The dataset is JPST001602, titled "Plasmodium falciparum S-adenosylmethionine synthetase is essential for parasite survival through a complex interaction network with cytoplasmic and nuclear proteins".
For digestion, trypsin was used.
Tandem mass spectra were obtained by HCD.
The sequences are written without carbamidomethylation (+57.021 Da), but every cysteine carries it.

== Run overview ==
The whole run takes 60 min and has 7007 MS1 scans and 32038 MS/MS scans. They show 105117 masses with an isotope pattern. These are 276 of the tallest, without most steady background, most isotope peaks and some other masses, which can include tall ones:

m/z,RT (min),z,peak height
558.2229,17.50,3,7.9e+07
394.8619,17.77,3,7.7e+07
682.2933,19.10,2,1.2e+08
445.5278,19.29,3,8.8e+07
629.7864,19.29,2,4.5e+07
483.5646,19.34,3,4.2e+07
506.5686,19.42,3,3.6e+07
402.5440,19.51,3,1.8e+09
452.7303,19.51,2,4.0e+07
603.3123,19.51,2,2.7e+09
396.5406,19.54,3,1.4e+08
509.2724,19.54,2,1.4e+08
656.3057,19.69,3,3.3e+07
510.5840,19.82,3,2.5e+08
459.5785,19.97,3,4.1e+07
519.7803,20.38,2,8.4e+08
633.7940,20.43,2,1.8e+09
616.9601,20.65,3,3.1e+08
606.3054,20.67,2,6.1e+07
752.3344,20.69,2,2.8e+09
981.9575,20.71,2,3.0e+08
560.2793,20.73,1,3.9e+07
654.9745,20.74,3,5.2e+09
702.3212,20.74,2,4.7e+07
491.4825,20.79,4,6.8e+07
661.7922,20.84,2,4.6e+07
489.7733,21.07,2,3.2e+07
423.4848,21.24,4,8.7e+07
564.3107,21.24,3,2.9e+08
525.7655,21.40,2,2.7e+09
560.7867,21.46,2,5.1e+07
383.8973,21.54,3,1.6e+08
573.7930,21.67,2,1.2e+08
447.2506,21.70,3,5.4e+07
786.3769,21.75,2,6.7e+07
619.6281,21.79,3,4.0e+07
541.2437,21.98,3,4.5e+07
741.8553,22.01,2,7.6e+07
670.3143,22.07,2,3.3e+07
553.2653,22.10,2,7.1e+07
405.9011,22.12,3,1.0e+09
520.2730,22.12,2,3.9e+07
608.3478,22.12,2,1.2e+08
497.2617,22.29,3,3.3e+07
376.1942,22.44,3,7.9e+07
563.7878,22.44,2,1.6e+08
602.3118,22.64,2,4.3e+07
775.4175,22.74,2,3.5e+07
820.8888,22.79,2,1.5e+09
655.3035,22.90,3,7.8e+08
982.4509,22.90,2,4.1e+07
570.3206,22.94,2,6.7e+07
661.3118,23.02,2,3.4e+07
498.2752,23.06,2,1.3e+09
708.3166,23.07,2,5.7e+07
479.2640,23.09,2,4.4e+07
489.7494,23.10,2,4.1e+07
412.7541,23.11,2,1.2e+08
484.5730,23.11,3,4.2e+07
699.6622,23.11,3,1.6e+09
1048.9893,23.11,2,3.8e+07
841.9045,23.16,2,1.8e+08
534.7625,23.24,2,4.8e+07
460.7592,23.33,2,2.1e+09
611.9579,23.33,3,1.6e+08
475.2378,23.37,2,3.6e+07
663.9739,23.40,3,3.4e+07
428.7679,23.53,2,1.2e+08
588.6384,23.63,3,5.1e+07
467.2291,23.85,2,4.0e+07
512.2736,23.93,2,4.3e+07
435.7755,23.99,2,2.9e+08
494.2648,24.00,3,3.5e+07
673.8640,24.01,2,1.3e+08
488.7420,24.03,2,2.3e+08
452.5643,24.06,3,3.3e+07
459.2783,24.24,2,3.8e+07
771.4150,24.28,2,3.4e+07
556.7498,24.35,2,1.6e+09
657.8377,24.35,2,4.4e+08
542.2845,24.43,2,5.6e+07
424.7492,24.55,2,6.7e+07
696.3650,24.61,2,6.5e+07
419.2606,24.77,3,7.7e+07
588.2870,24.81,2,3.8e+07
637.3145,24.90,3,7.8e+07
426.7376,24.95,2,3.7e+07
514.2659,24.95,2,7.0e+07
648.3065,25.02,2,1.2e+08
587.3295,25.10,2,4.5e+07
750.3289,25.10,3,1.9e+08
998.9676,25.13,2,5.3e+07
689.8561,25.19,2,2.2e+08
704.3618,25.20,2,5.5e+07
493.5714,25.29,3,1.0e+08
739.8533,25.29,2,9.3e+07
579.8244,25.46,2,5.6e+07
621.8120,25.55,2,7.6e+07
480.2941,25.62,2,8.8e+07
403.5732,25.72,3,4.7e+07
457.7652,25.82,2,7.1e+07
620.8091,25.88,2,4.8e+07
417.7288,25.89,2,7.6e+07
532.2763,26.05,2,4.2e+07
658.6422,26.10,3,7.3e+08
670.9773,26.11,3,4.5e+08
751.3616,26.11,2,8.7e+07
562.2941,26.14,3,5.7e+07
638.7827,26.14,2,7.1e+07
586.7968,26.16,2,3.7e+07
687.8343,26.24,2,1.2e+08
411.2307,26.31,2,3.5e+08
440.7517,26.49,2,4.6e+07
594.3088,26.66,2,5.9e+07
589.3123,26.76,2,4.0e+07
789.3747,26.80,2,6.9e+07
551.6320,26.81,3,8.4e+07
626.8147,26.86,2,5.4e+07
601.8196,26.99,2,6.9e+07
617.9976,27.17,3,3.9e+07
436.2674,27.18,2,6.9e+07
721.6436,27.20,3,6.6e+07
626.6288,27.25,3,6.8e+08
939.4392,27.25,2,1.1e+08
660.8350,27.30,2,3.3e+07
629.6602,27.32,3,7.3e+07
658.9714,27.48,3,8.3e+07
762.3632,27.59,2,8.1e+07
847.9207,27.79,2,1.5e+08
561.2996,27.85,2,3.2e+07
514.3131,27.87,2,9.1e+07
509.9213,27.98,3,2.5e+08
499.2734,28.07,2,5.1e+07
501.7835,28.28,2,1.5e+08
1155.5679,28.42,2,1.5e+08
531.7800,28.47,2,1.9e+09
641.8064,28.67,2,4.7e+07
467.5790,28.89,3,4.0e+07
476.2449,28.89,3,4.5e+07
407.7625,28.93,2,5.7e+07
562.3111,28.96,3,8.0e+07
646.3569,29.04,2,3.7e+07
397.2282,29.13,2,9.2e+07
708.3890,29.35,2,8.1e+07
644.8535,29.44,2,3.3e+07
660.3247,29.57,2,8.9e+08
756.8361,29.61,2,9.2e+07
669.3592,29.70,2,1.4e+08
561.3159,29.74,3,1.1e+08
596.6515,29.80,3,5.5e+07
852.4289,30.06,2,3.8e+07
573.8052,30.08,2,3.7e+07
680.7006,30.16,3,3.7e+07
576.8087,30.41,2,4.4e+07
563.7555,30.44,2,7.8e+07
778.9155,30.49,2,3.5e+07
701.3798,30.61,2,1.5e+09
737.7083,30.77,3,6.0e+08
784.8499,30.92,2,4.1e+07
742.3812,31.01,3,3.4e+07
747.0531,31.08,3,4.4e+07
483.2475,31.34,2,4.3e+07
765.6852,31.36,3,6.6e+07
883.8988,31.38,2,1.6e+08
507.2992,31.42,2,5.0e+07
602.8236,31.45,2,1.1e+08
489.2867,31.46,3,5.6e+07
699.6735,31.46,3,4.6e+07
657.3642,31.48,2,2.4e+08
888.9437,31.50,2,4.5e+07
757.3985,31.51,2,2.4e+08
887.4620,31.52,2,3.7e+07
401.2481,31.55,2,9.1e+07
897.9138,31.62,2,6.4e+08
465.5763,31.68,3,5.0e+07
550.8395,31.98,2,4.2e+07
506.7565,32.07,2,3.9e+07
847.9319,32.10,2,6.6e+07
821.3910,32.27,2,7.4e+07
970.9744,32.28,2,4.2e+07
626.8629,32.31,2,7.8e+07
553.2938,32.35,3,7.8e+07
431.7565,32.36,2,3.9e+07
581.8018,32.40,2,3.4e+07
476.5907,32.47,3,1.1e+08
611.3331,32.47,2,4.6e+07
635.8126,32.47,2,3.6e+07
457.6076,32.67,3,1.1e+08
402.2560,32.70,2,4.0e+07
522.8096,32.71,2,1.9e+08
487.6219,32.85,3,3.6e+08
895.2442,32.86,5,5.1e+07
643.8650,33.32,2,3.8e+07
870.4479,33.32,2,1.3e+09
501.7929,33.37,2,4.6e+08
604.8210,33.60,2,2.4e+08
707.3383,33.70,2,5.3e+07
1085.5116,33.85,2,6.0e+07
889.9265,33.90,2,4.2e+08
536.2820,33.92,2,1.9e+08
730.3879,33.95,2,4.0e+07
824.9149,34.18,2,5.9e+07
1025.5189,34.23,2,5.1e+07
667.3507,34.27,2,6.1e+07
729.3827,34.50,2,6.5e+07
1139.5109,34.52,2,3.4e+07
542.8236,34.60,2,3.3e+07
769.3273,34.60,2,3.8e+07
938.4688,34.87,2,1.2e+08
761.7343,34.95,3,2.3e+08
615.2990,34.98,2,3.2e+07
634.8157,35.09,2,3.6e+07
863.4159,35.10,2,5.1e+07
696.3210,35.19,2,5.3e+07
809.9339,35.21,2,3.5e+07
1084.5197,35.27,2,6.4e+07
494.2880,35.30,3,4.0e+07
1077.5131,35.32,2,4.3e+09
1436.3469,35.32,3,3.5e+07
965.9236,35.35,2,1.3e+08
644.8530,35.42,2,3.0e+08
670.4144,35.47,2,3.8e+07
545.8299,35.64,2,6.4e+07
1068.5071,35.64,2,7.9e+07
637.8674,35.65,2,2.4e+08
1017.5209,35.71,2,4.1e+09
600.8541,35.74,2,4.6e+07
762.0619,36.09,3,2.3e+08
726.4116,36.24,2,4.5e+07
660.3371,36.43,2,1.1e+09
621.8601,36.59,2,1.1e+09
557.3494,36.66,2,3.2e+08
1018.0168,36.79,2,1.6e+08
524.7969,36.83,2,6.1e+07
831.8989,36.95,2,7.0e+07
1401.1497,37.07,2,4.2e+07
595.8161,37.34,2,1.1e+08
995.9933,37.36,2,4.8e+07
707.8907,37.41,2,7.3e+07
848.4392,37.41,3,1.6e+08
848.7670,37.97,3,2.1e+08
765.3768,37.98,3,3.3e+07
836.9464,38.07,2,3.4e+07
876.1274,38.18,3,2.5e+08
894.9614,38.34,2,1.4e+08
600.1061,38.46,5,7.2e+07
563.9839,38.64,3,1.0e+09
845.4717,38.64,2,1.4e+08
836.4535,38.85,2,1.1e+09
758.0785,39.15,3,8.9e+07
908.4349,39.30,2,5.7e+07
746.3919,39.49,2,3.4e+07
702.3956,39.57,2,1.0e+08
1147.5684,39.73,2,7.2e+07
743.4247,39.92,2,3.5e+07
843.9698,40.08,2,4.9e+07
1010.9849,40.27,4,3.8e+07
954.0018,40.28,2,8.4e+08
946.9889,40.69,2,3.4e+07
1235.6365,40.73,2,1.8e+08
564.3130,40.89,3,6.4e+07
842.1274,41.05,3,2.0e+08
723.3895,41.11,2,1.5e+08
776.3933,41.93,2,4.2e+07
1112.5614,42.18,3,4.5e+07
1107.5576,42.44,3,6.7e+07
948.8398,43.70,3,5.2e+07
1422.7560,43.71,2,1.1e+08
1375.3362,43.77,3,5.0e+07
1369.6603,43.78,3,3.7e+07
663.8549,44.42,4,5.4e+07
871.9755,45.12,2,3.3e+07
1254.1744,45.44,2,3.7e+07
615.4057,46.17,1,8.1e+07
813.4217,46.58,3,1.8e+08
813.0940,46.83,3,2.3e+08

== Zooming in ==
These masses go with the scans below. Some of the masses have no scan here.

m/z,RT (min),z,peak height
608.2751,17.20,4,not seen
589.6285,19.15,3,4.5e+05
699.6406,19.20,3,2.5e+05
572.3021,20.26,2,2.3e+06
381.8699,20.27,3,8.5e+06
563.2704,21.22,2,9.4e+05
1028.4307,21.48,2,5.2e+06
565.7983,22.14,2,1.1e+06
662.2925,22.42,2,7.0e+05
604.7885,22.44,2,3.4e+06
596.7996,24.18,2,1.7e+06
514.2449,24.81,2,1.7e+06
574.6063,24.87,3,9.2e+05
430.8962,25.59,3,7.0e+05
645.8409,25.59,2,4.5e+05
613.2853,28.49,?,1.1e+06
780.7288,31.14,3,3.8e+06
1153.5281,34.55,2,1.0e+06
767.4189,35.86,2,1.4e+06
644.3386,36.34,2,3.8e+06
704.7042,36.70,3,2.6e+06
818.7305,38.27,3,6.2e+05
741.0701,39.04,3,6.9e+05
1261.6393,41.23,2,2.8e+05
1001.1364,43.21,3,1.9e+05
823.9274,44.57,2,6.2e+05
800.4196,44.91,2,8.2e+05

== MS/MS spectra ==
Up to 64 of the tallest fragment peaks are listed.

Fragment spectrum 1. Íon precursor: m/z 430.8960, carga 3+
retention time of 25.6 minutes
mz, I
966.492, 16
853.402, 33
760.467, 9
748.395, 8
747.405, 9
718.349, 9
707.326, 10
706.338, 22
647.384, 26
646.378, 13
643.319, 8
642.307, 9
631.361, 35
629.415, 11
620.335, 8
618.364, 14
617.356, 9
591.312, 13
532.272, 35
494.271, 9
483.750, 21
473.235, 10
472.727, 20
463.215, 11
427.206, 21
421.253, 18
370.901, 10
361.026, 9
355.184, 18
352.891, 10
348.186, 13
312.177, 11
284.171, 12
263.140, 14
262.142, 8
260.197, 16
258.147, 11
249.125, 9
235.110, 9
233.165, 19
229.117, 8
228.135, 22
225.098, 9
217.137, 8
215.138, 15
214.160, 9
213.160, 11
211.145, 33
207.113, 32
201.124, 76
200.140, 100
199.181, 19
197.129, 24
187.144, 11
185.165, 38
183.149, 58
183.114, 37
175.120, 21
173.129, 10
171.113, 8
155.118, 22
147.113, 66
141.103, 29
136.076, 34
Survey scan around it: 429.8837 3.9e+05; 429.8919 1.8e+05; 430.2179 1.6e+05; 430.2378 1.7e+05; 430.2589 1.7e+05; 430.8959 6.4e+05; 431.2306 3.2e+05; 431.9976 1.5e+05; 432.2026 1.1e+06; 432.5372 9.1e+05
ID: NLPLFDKDNSK, 99%
Fragment matches: {"y1": 147.113, "y3": 348.186, "y4": 463.215, "y5": 591.312, "y6": 706.338, "y7": 853.402, "y7++": 427.206, "y8": 966.492, "y8++": 483.750, "y9++": 532.272, "y9+++": 355.184, "b2": 228.135, "a2": 200.140}

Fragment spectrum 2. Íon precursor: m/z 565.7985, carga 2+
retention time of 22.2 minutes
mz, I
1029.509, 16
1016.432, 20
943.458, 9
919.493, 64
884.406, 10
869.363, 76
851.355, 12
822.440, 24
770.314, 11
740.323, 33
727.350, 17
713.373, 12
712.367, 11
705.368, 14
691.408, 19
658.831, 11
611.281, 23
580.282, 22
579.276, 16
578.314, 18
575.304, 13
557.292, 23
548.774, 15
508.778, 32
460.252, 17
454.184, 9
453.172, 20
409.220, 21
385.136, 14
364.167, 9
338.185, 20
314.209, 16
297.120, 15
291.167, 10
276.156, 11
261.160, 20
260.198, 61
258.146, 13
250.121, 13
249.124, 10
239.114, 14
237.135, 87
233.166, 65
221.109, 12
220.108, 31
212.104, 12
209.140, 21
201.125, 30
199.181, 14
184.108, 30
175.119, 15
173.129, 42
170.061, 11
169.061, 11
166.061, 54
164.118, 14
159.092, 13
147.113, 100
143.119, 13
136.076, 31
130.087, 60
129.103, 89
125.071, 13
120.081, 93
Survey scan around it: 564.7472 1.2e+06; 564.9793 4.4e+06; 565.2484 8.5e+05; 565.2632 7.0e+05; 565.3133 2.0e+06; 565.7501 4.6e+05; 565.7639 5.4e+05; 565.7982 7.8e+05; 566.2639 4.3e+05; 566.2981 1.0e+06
ID: NPPMISTVGSK, 99%
Fragment matches: {"y1": 147.113, "y3": 291.167, "y6": 578.314, "y7": 691.408, "y8": 822.440, "y9": 919.493, "y9++": 460.252, "y10++": 508.778, "b2": 212.104, "y1-H2O": 129.103, "y1-NH3": 130.087, "y5-H2O++": 237.135, "a2": 184.108, "p-NH3++": 557.292, "internal TVG": 258.146}

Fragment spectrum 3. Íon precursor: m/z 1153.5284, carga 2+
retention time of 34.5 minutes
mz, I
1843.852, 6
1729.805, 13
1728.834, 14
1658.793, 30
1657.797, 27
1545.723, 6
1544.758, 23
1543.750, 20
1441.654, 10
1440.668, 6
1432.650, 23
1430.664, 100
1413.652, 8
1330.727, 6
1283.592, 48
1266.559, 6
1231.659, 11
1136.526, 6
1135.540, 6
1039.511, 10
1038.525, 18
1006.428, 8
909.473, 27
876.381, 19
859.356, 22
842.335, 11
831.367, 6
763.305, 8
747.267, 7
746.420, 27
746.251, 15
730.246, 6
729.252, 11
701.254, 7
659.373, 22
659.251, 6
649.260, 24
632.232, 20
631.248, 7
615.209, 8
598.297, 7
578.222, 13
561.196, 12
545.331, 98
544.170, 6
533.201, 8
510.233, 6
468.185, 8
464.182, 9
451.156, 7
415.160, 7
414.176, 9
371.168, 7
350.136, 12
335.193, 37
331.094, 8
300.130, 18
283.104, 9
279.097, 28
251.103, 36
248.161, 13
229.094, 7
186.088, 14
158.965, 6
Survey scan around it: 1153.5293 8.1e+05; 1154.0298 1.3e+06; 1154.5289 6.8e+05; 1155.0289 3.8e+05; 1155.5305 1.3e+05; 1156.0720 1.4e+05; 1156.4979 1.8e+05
ID: DYANNANIFMNEYSNPLSTK, 99%
Fragment matches: {"y2": 248.161, "y3": 335.193, "y5": 545.331, "y6": 659.373, "y8": 909.473, "y9": 1038.525, "y11": 1283.592, "y12": 1430.664, "y13": 1543.750, "y14": 1657.797, "y15": 1728.834, "b2": 279.097, "b3": 350.136, "b4": 464.182, "b5": 578.222, "b6": 649.260, "b7": 763.305, "b8": 876.381, "y10-NH3": 1135.540, "y11-NH3": 1266.559, "y12-NH3": 1413.652, "b5-NH3": 561.196, "b6-H2O": 631.248, "b6-NH3": 632.232, "b8-NH3": 859.356, "b9-NH3": 1006.428, "a2": 251.103, "internal AN": 186.088, "internal NN": 229.094, "internal ANN": 300.130, "internal ANNA": 371.168, "internal NNAN": 414.176, "y13 13C": 1544.758, "y14 13C": 1658.793}

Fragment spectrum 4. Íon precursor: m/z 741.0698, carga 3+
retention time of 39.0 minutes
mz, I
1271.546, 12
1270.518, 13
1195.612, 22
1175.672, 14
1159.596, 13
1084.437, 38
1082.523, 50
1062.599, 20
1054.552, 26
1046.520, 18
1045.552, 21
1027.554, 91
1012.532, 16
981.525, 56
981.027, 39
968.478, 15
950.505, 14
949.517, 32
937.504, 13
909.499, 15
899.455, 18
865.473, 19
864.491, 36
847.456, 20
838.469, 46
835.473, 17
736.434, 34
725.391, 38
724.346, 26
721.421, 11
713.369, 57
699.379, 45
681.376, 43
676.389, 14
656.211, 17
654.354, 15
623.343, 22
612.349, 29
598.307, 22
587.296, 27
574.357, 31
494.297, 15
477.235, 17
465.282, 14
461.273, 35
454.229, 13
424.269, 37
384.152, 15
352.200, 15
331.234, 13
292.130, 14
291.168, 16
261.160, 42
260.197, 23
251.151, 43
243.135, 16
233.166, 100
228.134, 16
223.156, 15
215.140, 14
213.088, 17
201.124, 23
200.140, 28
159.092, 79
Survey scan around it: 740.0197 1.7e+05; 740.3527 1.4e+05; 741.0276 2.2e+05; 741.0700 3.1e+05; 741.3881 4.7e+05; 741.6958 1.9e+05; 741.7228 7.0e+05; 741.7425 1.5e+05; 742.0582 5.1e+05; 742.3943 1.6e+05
ID: IFSGPATDKEIINNFISNIK, 99%
Fragment matches: {"y2": 260.197, "y4": 461.273, "y5": 574.357, "y6": 721.421, "y7": 835.473, "y8": 949.517, "y9": 1062.599, "y10": 1175.672, "y17++": 937.504, "y18++": 981.027, "y18+++": 654.354, "y19++": 1054.552, "b2": 261.160, "b10": 1046.520, "b11": 1159.596, "y9-NH3": 1045.552, "b9-H2O": 899.455, "a2": 233.166, "internal FSG": 292.130, "y18++ 13C": 981.525}
Looks chimeric with: HLTIFSPDGNLYQIEYAIK (3+), giving b2 251.151, y3 331.234, b3 352.200, b4 465.282, y4 494.297, b5 612.349, y5 623.343, b6 699.379, y8 1027.554, b10 1082.523, b11 1195.612

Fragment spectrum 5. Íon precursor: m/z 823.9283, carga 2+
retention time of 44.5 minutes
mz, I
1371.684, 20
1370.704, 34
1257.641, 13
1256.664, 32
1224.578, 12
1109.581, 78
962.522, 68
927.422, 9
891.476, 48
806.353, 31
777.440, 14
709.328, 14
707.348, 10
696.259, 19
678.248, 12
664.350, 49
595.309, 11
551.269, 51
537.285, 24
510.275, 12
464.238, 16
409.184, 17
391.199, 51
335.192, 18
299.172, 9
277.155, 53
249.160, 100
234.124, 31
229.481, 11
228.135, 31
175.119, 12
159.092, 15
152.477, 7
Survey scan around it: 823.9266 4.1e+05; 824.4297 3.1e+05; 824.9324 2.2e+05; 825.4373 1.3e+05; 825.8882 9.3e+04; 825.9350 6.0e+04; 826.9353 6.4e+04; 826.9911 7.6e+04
ID: YLNFFANILSETSK, 99%
Fragment matches: {"y3": 335.192, "y4": 464.238, "y5": 551.269, "y6": 664.350, "y7": 777.440, "y8": 891.476, "y9": 962.522, "y10": 1109.581, "y11": 1256.664, "y12": 1370.704, "b2": 277.155, "b3": 391.199, "a2": 249.160, "internal LN": 228.135, "internal ANI": 299.172}

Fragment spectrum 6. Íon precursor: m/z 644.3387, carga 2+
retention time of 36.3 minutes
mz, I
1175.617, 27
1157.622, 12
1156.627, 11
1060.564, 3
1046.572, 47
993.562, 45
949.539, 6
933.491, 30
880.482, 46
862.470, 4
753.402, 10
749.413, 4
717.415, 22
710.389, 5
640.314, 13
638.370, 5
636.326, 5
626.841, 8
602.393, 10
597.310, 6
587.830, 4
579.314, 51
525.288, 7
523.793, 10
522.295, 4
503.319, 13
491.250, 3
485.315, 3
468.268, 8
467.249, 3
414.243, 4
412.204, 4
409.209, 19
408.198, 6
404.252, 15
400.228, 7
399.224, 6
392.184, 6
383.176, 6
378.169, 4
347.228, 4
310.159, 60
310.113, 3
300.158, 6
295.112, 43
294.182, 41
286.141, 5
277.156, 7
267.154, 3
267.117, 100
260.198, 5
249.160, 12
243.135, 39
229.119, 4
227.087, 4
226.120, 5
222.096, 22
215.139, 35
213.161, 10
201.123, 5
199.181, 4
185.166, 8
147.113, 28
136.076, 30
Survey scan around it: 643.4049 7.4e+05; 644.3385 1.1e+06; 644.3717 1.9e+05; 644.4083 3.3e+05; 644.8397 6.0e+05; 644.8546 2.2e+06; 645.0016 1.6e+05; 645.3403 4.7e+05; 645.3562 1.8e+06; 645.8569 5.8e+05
ID: MYLYDVVGSLK, 99%
Fragment matches: {"y1": 147.113, "y2": 260.198, "y3": 347.228, "y4": 404.252, "y5": 503.319, "y6": 602.393, "y7": 717.415, "y8": 880.482, "y9": 993.562, "y10": 1156.627, "b2": 295.112, "b3": 408.198, "y5-H2O": 485.315, "y8-H2O": 862.470, "a2": 267.117, "internal YDV": 378.169, "internal LYD": 392.184, "internal LYDV": 491.250, "imm. Y": 136.076, "y10 13C": 1157.622}

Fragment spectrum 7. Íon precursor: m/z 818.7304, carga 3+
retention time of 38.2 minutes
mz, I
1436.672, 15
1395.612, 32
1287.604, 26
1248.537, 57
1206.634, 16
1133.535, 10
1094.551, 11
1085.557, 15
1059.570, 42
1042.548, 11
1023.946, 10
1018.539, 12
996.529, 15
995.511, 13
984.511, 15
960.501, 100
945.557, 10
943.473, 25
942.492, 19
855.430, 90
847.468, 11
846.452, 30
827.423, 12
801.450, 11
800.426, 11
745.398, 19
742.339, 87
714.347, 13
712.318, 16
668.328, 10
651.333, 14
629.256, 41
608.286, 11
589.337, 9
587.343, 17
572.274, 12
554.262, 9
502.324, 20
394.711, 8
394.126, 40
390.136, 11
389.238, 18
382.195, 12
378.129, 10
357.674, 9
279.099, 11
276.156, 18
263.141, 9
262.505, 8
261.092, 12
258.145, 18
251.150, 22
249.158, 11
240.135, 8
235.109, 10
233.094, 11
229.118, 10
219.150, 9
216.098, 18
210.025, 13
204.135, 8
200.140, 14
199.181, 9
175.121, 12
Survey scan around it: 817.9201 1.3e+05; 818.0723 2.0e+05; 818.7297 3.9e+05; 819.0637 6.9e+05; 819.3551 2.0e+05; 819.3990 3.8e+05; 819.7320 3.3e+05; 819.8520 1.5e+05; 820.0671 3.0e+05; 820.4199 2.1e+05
ID: LHMSCIIYDDFVNTNELIEK, 99%
Fragment matches: {"y2": 276.156, "y3": 389.238, "y4": 502.324, "y6": 745.398, "y7": 846.452, "y8": 960.501, "y9": 1059.570, "y10": 1206.634, "y12": 1436.672, "b2": 251.150, "b3": 382.195, "b5": 629.256, "b6": 742.339, "b7": 855.430, "b10": 1248.537, "b11": 1395.612, "y2-H2O": 258.145, "y8-H2O": 942.492, "y8-NH3": 943.473, "y9-NH3": 1042.548, "a6": 714.347, "a7": 827.423, "internal NT": 216.098, "internal YD": 279.099, "internal DDF": 378.129, "internal YDD": 394.126}

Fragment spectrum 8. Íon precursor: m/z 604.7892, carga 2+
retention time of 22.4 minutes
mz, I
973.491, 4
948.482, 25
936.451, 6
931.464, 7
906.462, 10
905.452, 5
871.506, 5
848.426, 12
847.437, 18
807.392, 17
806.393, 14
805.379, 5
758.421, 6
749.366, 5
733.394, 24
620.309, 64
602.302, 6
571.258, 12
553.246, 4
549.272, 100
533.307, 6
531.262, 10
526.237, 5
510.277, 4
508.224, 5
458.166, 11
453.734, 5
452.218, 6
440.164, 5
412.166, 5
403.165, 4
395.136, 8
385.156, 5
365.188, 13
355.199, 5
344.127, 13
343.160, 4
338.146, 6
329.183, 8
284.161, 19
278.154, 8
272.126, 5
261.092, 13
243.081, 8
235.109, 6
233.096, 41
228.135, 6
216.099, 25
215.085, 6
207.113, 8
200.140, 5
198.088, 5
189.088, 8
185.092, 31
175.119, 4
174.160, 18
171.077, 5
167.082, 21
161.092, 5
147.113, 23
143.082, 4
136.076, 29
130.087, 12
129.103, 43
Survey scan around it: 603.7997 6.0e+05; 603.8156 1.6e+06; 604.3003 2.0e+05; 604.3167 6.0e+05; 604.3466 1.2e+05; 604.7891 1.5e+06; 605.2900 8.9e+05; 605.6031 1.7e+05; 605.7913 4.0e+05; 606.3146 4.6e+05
ID: EMTNLAPSSMK, 99%
Fragment matches: {"y1": 147.113, "y2": 278.154, "y3": 365.188, "y4": 452.218, "y5": 549.272, "y6": 620.309, "y7": 733.394, "y8": 847.437, "y9": 948.482, "b2": 261.092, "y1-H2O": 129.103, "y1-NH3": 130.087, "y5-H2O": 531.262, "y6-H2O": 602.302, "y9-NH3": 931.464, "b2-H2O": 243.081, "b3-H2O": 344.127, "b5-H2O": 571.258, "a2": 233.096, "internal PS-H2O": 167.082, "internal PS": 185.092, "internal TN-H2O": 198.088, "internal NL-CO": 200.140, "internal TN": 216.099, "internal NL": 228.135, "internal PSS": 272.126, "internal TNL": 329.183, "internal APSS": 343.160, "internal PSSM": 403.165}

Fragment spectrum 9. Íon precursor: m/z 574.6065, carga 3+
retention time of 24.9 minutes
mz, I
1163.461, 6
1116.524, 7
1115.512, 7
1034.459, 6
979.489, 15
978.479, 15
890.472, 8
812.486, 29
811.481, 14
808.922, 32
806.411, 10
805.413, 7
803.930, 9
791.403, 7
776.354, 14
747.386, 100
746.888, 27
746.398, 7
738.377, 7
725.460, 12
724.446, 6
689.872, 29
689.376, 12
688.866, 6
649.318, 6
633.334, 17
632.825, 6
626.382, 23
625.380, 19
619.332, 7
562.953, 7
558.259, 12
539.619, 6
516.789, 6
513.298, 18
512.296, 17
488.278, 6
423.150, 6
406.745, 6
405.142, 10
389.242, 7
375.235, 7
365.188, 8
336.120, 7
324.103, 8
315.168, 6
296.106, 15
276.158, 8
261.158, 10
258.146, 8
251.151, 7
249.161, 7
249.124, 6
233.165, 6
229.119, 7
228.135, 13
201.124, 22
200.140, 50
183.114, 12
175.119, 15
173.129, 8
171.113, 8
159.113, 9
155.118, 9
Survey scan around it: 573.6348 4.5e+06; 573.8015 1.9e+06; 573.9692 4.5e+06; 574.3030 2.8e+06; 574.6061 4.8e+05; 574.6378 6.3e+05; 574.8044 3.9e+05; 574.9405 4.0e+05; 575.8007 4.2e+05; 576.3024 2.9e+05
ID: GICYLHNNMTEIEK, 90%
Fragment matches: {"y2": 276.158, "y3": 389.242, "y5": 619.332, "y9": 1115.512, "y9++": 558.259, "y12++": 776.354, "b2": 171.113, "y2-H2O": 258.146, "y9 13C": 1116.524}
Looks chimeric with: DGYSVIHLSR (2+), giving y1 175.119, b3 336.120, y3 375.235, b4 423.150, y4 512.296, y5 625.380, y6 724.446, y7 811.481

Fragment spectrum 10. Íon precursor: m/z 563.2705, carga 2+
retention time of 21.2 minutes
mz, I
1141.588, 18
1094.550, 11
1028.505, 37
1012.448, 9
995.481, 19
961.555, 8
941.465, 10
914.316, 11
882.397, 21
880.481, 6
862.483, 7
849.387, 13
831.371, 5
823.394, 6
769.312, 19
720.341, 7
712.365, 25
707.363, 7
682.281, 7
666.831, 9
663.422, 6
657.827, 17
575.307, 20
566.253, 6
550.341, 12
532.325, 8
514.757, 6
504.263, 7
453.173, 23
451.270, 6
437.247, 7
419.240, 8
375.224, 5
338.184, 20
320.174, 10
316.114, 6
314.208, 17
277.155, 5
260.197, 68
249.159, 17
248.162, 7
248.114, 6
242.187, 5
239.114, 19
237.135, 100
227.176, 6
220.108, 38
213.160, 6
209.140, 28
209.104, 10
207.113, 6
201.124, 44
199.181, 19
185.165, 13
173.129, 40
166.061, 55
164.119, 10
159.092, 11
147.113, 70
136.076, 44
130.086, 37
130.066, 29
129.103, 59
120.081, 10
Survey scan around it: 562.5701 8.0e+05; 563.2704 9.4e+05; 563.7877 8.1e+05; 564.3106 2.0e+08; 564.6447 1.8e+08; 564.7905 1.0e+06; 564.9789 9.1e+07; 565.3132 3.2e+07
ID: IYELDEDTK, 99%
Fragment matches: {"y1": 147.113, "y2": 248.162, "y6": 720.341, "y7": 849.387, "y8": 1012.448, "b2": 277.155, "y1-H2O": 129.103, "y1-NH3": 130.086, "y7-H2O": 831.371, "a2": 249.159, "imm. Y": 136.076}

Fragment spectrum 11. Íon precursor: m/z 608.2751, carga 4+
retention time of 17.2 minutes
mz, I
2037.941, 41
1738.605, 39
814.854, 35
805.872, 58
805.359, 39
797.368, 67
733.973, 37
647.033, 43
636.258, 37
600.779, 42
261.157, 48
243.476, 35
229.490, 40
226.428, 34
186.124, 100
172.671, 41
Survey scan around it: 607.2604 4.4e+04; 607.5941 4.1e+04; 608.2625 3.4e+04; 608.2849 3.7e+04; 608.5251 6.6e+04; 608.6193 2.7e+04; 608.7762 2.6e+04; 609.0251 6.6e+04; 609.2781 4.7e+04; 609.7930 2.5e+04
ID: no reliable match

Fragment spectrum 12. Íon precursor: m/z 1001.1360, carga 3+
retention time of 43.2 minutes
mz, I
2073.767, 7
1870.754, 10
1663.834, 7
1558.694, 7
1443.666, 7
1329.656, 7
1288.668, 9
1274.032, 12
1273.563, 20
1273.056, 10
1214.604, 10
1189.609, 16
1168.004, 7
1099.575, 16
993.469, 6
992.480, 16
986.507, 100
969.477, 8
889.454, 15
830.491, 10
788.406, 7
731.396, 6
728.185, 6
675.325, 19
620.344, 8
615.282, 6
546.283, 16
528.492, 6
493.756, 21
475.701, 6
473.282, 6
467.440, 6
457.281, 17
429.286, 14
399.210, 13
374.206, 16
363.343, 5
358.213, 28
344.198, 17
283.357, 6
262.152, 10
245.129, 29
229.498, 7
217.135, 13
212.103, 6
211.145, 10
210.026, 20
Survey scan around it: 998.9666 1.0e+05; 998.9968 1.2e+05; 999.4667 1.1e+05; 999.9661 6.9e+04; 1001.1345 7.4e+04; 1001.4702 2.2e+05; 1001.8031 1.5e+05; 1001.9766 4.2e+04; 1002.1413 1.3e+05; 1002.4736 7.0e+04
ID: unknown

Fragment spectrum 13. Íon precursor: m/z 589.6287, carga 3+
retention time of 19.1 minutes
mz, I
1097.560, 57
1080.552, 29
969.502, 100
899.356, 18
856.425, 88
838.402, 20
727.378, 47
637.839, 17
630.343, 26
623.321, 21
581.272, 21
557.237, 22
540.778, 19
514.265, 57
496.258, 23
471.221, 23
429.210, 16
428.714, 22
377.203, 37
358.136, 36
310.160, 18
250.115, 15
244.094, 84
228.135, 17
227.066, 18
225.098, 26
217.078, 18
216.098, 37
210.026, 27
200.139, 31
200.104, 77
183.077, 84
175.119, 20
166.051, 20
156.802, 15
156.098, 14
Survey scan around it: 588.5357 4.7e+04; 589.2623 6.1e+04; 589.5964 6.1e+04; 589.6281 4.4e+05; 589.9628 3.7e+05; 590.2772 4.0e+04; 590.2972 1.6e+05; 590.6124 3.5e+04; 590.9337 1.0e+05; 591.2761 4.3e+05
ID: AQNENIQIENVHTEK, 99%
Fragment matches: {"y3": 377.203, "y4": 514.265, "y6": 727.378, "y7": 856.425, "y7++": 428.714, "y8": 969.502, "y9": 1097.560, "b2": 200.104, "b5": 557.237, "y4-H2O": 496.258, "y7-H2O": 838.402, "y9-NH3": 1080.552, "y9-NH3++": 540.778, "b2-NH3": 183.077, "internal NI-CO": 200.139, "internal NE-CO": 216.098, "internal NI": 228.135, "internal NE": 244.094, "internal NEN": 358.136, "internal NENI": 471.221}

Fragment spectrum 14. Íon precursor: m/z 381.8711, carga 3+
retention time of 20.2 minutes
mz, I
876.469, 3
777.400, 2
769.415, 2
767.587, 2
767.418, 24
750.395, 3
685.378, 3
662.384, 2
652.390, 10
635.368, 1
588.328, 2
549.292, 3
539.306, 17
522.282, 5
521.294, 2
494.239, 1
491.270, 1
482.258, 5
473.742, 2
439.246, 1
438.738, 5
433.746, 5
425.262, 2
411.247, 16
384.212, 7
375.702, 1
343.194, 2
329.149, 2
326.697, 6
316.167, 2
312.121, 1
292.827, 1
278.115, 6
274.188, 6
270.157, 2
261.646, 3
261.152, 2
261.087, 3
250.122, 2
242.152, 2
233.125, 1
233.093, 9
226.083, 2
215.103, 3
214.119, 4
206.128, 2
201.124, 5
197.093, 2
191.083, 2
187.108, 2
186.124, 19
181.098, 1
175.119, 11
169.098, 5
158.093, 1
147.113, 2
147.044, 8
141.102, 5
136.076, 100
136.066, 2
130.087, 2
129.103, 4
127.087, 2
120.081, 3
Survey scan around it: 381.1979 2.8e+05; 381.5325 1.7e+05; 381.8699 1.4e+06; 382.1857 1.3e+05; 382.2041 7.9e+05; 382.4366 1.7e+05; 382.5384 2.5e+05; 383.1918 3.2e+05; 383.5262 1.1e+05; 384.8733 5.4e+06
ID: YNVDIQHVR, 99%
Fragment matches: {"y1": 175.119, "y2": 274.188, "y3": 411.247, "y3++": 206.128, "y4": 539.306, "y4++": 270.157, "y5": 652.390, "y5++": 326.697, "y6": 767.418, "y6++": 384.212, "y7++": 433.746, "b2": 278.115, "y1-NH3": 158.093, "y4-H2O": 521.294, "y4-NH3": 522.282, "y4-NH3++": 261.646, "y5-NH3": 635.368, "y6-NH3": 750.395, "y6-NH3++": 375.702, "y8-NH3++": 482.258, "b2-NH3": 261.087, "a2": 250.122, "internal NV-CO": 186.124, "internal VD-CO": 187.108, "internal NV": 214.119, "internal VD": 215.103, "internal IQ": 242.152, "internal NVD": 329.149, "internal DIQH": 494.239, "imm. Y": 136.076}

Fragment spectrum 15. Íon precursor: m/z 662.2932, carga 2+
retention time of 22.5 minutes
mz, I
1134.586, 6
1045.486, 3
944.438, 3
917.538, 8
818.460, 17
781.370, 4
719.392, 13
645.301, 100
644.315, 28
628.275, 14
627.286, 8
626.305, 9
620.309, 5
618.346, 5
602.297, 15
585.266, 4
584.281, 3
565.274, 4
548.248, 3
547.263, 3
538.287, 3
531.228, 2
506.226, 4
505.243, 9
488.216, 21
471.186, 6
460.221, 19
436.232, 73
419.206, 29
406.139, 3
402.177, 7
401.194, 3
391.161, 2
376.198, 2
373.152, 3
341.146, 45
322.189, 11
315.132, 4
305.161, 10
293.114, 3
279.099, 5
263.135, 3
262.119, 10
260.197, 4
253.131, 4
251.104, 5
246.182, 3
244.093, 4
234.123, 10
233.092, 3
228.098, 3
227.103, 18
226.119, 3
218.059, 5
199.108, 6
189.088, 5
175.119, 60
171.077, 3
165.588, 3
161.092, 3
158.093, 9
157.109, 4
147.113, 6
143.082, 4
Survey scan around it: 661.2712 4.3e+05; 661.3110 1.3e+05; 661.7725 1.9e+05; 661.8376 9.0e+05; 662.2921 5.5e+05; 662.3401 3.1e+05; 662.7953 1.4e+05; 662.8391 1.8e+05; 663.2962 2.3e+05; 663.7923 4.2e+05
ID: YDTYNEYDLK, 90%
Fragment matches: {"y1": 147.113, "y2": 260.197, "y4": 538.287, "y6": 781.370, "y7": 944.438, "y8": 1045.486, "b2": 279.099, "a2": 251.104}

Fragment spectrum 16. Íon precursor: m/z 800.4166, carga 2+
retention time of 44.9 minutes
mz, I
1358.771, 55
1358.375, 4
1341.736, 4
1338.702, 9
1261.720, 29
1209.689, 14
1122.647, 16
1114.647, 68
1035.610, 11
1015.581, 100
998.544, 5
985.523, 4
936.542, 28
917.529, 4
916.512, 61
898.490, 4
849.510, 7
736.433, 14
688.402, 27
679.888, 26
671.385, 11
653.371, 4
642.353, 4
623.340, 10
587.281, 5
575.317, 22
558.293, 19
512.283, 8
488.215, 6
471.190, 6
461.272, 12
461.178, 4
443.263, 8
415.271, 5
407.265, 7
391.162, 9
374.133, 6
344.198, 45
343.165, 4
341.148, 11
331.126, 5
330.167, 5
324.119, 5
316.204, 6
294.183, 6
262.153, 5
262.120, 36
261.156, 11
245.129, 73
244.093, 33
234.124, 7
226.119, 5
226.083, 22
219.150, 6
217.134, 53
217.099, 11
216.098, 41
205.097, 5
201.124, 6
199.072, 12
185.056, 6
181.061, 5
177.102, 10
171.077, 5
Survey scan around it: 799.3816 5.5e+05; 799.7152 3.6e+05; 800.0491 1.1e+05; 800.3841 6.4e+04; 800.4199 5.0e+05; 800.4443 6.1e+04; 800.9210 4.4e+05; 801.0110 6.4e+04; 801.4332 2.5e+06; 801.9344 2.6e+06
ID: FNESSVSILSELFK, 99%
Fragment matches: {"y2": 294.183, "y3": 407.265, "y5": 623.340, "y6": 736.433, "y7": 849.510, "y8": 936.542, "y9": 1035.610, "y10": 1122.647, "y11": 1209.689, "y12": 1338.702, "b2": 262.120, "b3": 391.162, "b3-NH3": 374.133, "a2": 234.124}

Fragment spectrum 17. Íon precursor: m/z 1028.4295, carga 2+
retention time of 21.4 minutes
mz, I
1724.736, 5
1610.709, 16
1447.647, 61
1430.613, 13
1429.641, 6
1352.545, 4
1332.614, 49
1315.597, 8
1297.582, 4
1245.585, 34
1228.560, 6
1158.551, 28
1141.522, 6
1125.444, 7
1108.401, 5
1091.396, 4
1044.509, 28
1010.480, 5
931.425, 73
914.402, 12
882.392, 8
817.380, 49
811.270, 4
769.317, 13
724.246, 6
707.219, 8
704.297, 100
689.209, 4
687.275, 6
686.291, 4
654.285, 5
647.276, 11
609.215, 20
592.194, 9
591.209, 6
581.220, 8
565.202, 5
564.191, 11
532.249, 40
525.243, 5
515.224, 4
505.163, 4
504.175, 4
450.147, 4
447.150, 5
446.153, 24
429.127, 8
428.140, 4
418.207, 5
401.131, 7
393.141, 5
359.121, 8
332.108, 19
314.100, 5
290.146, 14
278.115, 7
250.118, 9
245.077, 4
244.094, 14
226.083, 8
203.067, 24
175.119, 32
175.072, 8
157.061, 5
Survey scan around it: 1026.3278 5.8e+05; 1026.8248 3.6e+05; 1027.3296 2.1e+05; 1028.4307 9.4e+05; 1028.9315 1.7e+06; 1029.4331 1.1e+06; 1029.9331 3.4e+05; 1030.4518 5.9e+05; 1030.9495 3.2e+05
ID: SDENYDSSNLNLGDNQDR, 99%
Fragment matches: {"y1": 175.119, "y2": 290.146, "y3": 418.207, "y4": 532.249, "y5": 647.276, "y6": 704.297, "y7": 817.380, "y8": 931.425, "y9": 1044.509, "y10": 1158.551, "y11": 1245.585, "y12": 1332.614, "y13": 1447.647, "y14": 1610.709, "y15": 1724.736, "b2": 203.067, "b3": 332.108, "b4": 446.153, "b5": 609.215, "b6": 724.246, "b7": 811.270, "b10": 1125.444, "y4-NH3": 515.224, "y6-H2O": 686.291, "y6-NH3": 687.275, "y8-NH3": 914.402, "y10-NH3": 1141.522, "y11-NH3": 1228.560, "y12-NH3": 1315.597, "y13-H2O": 1429.641, "y13-NH3": 1430.613, "b3-H2O": 314.100, "b4-H2O": 428.140, "b4-NH3": 429.127, "b5-H2O": 591.209, "b5-NH3": 592.194, "b6-NH3": 707.219, "b10-NH3": 1108.401, "a2": 175.072, "a5": 581.220, "internal EN-H2O": 226.083, "internal EN": 244.094, "internal DE": 245.077, "internal NY-CO": 250.118, "internal NY": 278.115, "internal DEN": 359.121, "internal NYD": 393.141}

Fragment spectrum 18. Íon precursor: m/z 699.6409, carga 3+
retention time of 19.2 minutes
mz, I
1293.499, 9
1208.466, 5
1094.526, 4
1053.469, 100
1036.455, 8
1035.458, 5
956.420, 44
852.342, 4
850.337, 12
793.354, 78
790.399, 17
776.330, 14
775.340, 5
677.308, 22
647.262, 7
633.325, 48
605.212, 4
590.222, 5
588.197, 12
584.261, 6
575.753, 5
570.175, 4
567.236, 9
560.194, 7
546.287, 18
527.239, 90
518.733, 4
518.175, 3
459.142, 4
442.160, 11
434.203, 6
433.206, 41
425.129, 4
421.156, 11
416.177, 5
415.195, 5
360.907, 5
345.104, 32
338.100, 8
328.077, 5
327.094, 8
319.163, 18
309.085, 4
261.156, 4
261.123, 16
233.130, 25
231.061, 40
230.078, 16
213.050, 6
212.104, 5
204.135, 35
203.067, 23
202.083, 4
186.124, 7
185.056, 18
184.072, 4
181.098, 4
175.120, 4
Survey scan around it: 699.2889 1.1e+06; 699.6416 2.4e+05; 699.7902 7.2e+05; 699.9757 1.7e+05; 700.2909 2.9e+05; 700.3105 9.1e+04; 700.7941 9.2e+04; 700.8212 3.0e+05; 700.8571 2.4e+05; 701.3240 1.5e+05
ID: NDDNYKNDDNVINDDSVK, 90%
Fragment matches: {"y6": 677.308, "y7": 790.399, "b2": 230.078, "b3": 345.104, "b4": 459.142, "b10": 1208.466, "b2-NH3": 213.050, "b3-H2O": 327.094, "b3-NH3": 328.077, "a2": 202.083}
Looks chimeric with: DDNPYCSINDGK (2+), giving y2 204.135, b2 231.061, y3 319.163, y4 433.206, b4 442.160, y5 546.287, y6 633.325, y7 793.354, y8 956.420, y9 1053.469

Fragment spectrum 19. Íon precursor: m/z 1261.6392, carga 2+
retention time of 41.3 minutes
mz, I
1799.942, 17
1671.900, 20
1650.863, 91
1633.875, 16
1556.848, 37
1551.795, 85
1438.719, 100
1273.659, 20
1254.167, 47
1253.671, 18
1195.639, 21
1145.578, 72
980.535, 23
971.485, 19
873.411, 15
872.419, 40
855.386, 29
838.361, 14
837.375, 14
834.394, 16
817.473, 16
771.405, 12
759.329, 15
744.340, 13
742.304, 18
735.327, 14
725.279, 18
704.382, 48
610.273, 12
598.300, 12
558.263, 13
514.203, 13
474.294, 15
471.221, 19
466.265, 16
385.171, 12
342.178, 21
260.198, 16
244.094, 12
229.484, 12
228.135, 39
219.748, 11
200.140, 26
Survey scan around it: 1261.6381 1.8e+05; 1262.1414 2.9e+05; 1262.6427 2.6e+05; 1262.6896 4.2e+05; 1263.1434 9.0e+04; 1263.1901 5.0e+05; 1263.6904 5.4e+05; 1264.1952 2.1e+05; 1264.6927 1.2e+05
ID: NLNESSNIVINETNYITEDVLK, 99%
Fragment matches: {"y2": 260.198, "y4": 474.294, "y6": 704.382, "y7": 817.473, "y8": 980.535, "y10": 1195.639, "y12": 1438.719, "y13": 1551.795, "y14": 1650.863, "b2": 228.135, "b3": 342.178, "b4": 471.221, "b5": 558.263, "b7": 759.329, "b8": 872.419, "b9": 971.485, "b7-NH3": 742.304, "b8-NH3": 855.386, "a2": 200.140, "internal NE": 244.094}

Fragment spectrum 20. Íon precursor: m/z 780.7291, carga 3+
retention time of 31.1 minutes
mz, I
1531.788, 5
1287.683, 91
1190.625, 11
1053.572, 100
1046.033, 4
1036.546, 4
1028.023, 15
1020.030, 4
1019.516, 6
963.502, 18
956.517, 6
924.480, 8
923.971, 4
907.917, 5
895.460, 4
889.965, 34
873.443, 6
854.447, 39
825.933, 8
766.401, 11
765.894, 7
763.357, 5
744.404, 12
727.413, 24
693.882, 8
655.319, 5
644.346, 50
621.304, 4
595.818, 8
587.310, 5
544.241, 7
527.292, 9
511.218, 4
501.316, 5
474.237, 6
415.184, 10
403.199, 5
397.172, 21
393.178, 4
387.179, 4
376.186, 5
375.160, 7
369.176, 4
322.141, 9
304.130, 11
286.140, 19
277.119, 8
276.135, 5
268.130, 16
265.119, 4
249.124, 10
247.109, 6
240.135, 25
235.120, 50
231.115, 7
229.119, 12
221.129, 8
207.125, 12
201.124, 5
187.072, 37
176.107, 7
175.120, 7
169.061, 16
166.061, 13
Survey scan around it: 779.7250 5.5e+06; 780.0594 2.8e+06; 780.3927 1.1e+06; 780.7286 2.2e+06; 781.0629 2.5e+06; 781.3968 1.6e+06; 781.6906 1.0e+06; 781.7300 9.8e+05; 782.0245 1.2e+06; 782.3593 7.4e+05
ID: EGVEFAGYTVPHPTQPEINVR, 99%
Fragment matches: {"y1": 175.120, "y4": 501.316, "y6": 727.413, "y8": 956.517, "y9": 1053.572, "y9++": 527.292, "y10": 1190.625, "y10++": 595.818, "y11": 1287.683, "y11++": 644.346, "y12++": 693.882, "y13++": 744.404, "y14++": 825.933, "y15++": 854.447, "y16++": 889.965, "y17++": 963.502, "y18++": 1028.023, "b2": 187.072, "b3": 286.140, "b4": 415.184, "y9-NH3": 1036.546, "y10-NH3++": 587.310, "y18-NH3++": 1019.516, "b2-H2O": 169.061, "b3-H2O": 268.130, "b4-H2O": 397.172, "b5-H2O": 544.241, "internal TV": 201.124, "internal PH-CO": 207.125, "internal VE": 229.119, "internal PH": 235.120, "internal YT-H2O": 247.109, "internal EF-CO": 249.124, "internal YT": 265.119, "internal FAG": 276.135, "internal EF": 277.119, "internal GYT-H2O": 304.130, "internal GYT": 322.141, "internal VEF": 376.186, "internal AGYT": 393.178}

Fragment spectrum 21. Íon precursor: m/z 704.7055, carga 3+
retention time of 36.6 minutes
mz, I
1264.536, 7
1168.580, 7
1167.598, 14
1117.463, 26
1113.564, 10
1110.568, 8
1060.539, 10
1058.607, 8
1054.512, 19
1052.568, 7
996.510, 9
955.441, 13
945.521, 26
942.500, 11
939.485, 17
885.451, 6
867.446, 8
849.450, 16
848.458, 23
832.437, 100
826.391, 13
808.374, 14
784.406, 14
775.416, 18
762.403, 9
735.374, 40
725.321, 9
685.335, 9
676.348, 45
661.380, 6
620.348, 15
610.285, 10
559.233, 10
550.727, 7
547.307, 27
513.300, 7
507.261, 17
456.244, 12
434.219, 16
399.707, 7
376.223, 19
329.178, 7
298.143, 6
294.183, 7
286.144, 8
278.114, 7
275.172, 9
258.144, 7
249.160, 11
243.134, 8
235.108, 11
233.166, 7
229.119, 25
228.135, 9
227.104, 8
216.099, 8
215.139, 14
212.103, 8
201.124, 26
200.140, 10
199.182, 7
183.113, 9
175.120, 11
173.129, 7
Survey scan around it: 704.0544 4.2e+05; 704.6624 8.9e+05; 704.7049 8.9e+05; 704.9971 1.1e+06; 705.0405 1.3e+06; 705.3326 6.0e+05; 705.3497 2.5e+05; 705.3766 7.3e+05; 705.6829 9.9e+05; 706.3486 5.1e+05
ID: IDPEAEKEAALLGVEIMQR, 99%
Fragment matches: {"y1": 175.120, "y3": 434.219, "y4": 547.307, "y5": 676.348, "y6": 775.416, "y7": 832.437, "y8": 945.521, "y9": 1058.607, "y17++": 942.500, "b2": 229.119, "b10": 1054.512, "b11": 1167.598, "a2": 201.124, "internal PEA": 298.143}
Looks chimeric with: TNSGHIDYNDFLDIMTQK (3+), giving b2 216.099, y2 275.172, y3 376.223, y4 507.261, y5 620.348, b7 725.321, y6 735.374, y7 848.458, b10 1117.463

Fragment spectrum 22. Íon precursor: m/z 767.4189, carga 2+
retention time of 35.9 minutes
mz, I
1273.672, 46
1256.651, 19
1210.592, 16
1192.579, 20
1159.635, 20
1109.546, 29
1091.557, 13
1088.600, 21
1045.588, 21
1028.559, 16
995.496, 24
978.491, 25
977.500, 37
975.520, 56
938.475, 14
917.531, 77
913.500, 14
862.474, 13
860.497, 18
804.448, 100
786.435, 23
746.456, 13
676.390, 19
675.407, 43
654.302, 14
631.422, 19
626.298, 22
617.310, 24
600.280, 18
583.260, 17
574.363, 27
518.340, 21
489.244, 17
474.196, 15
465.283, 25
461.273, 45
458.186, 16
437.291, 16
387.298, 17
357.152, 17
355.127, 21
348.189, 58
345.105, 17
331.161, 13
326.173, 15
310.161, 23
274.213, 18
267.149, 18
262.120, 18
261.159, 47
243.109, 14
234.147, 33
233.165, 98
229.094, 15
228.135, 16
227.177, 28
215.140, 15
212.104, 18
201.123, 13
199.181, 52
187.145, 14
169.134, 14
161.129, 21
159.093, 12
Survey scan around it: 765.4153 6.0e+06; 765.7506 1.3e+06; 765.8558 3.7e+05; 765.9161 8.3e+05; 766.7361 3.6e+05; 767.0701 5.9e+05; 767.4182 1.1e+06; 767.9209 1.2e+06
ID: LFNNQIETLLNSK, 99%
Fragment matches: {"y2": 234.147, "y3": 348.189, "y4": 461.273, "y5": 574.363, "y6": 675.407, "y7": 804.448, "y8": 917.531, "y9": 1045.588, "y10": 1159.635, "y11": 1273.672, "b2": 261.159, "b4": 489.244, "b5": 617.310, "y3-NH3": 331.161, "y7-H2O": 786.435, "y9-NH3": 1028.559, "y11-NH3": 1256.651, "b5-NH3": 600.280, "a2": 233.165, "internal TL-CO": 187.145, "internal LL-CO": 199.181, "internal TL": 215.140, "internal LL": 227.177, "internal LN": 228.135, "internal NN": 229.094, "internal NQ": 243.109, "internal FN": 262.120, "internal NNQ": 357.152}

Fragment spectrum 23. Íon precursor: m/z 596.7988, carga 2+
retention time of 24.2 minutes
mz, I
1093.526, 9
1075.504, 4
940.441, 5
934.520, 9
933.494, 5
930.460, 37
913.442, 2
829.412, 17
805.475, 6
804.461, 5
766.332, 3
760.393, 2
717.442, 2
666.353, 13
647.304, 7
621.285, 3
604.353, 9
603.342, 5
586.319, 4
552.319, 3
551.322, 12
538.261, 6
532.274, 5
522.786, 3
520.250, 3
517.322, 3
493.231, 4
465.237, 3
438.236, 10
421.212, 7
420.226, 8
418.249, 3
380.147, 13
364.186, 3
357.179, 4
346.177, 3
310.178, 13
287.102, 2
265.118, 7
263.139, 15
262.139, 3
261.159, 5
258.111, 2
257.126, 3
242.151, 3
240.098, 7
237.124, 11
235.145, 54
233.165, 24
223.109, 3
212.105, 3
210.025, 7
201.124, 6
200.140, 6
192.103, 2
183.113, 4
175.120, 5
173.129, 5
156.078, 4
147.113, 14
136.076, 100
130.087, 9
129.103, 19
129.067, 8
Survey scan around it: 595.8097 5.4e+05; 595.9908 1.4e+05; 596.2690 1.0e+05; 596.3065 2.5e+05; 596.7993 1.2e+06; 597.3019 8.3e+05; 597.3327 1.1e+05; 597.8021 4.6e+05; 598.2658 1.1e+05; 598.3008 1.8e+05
ID: VYTYDIQYK, 99%
Fragment matches: {"y1": 147.113, "y2": 310.178, "y3": 438.236, "y4": 551.322, "y5": 666.353, "y6": 829.412, "y7": 930.460, "y8": 1093.526, "b2": 263.139, "b3": 364.186, "y1-H2O": 129.103, "y1-NH3": 130.087, "y3-H2O": 420.226, "y3-NH3": 421.212, "y7-NH3": 913.442, "y8-H2O": 1075.504, "y8-H2O++": 538.261, "b3-H2O": 346.177, "a2": 235.145, "internal YT-CO": 237.124, "internal IQ": 242.151, "internal YT": 265.118, "internal DIQ": 357.179, "internal TYD": 380.147, "internal TYDI": 493.231, "imm. Y": 136.076}

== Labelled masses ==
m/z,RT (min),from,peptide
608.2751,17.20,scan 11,no label
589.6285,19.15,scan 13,AQNENIQIENVHTEK
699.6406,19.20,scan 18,NDDNYKNDDNVINDDSVK
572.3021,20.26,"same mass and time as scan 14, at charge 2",YNVDIQHVR
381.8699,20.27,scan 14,YNVDIQHVR
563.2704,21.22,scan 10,IYELDEDTK
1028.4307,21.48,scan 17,SDENYDSSNLNLGDNQDR
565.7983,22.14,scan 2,NPPMISTVGSK
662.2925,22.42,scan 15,YDTYNEYDLK
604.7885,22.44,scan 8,EMTNLAPSSMK
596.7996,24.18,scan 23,VYTYDIQYK
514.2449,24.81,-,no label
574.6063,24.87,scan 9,GICYLHNNMTEIEK
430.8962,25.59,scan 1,NLPLFDKDNSK
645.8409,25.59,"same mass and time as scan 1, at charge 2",NLPLFDKDNSK
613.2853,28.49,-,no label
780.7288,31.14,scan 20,EGVEFAGYTVPHPTQPEINVR
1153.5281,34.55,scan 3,DYANNANIFMNEYSNPLSTK
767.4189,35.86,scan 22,LFNNQIETLLNSK
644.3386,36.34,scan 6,MYLYDVVGSLK
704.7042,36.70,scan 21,IDPEAEKEAALLGVEIMQR
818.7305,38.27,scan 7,LHMSCIIYDDFVNTNELIEK
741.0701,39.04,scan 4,IFSGPATDKEIINNFISNIK
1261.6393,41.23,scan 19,NLNESSNIVINETNYITEDVLK
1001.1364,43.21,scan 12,no label
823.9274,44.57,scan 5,YLNFFANILSETSK
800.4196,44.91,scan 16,FNESSVSILSELFK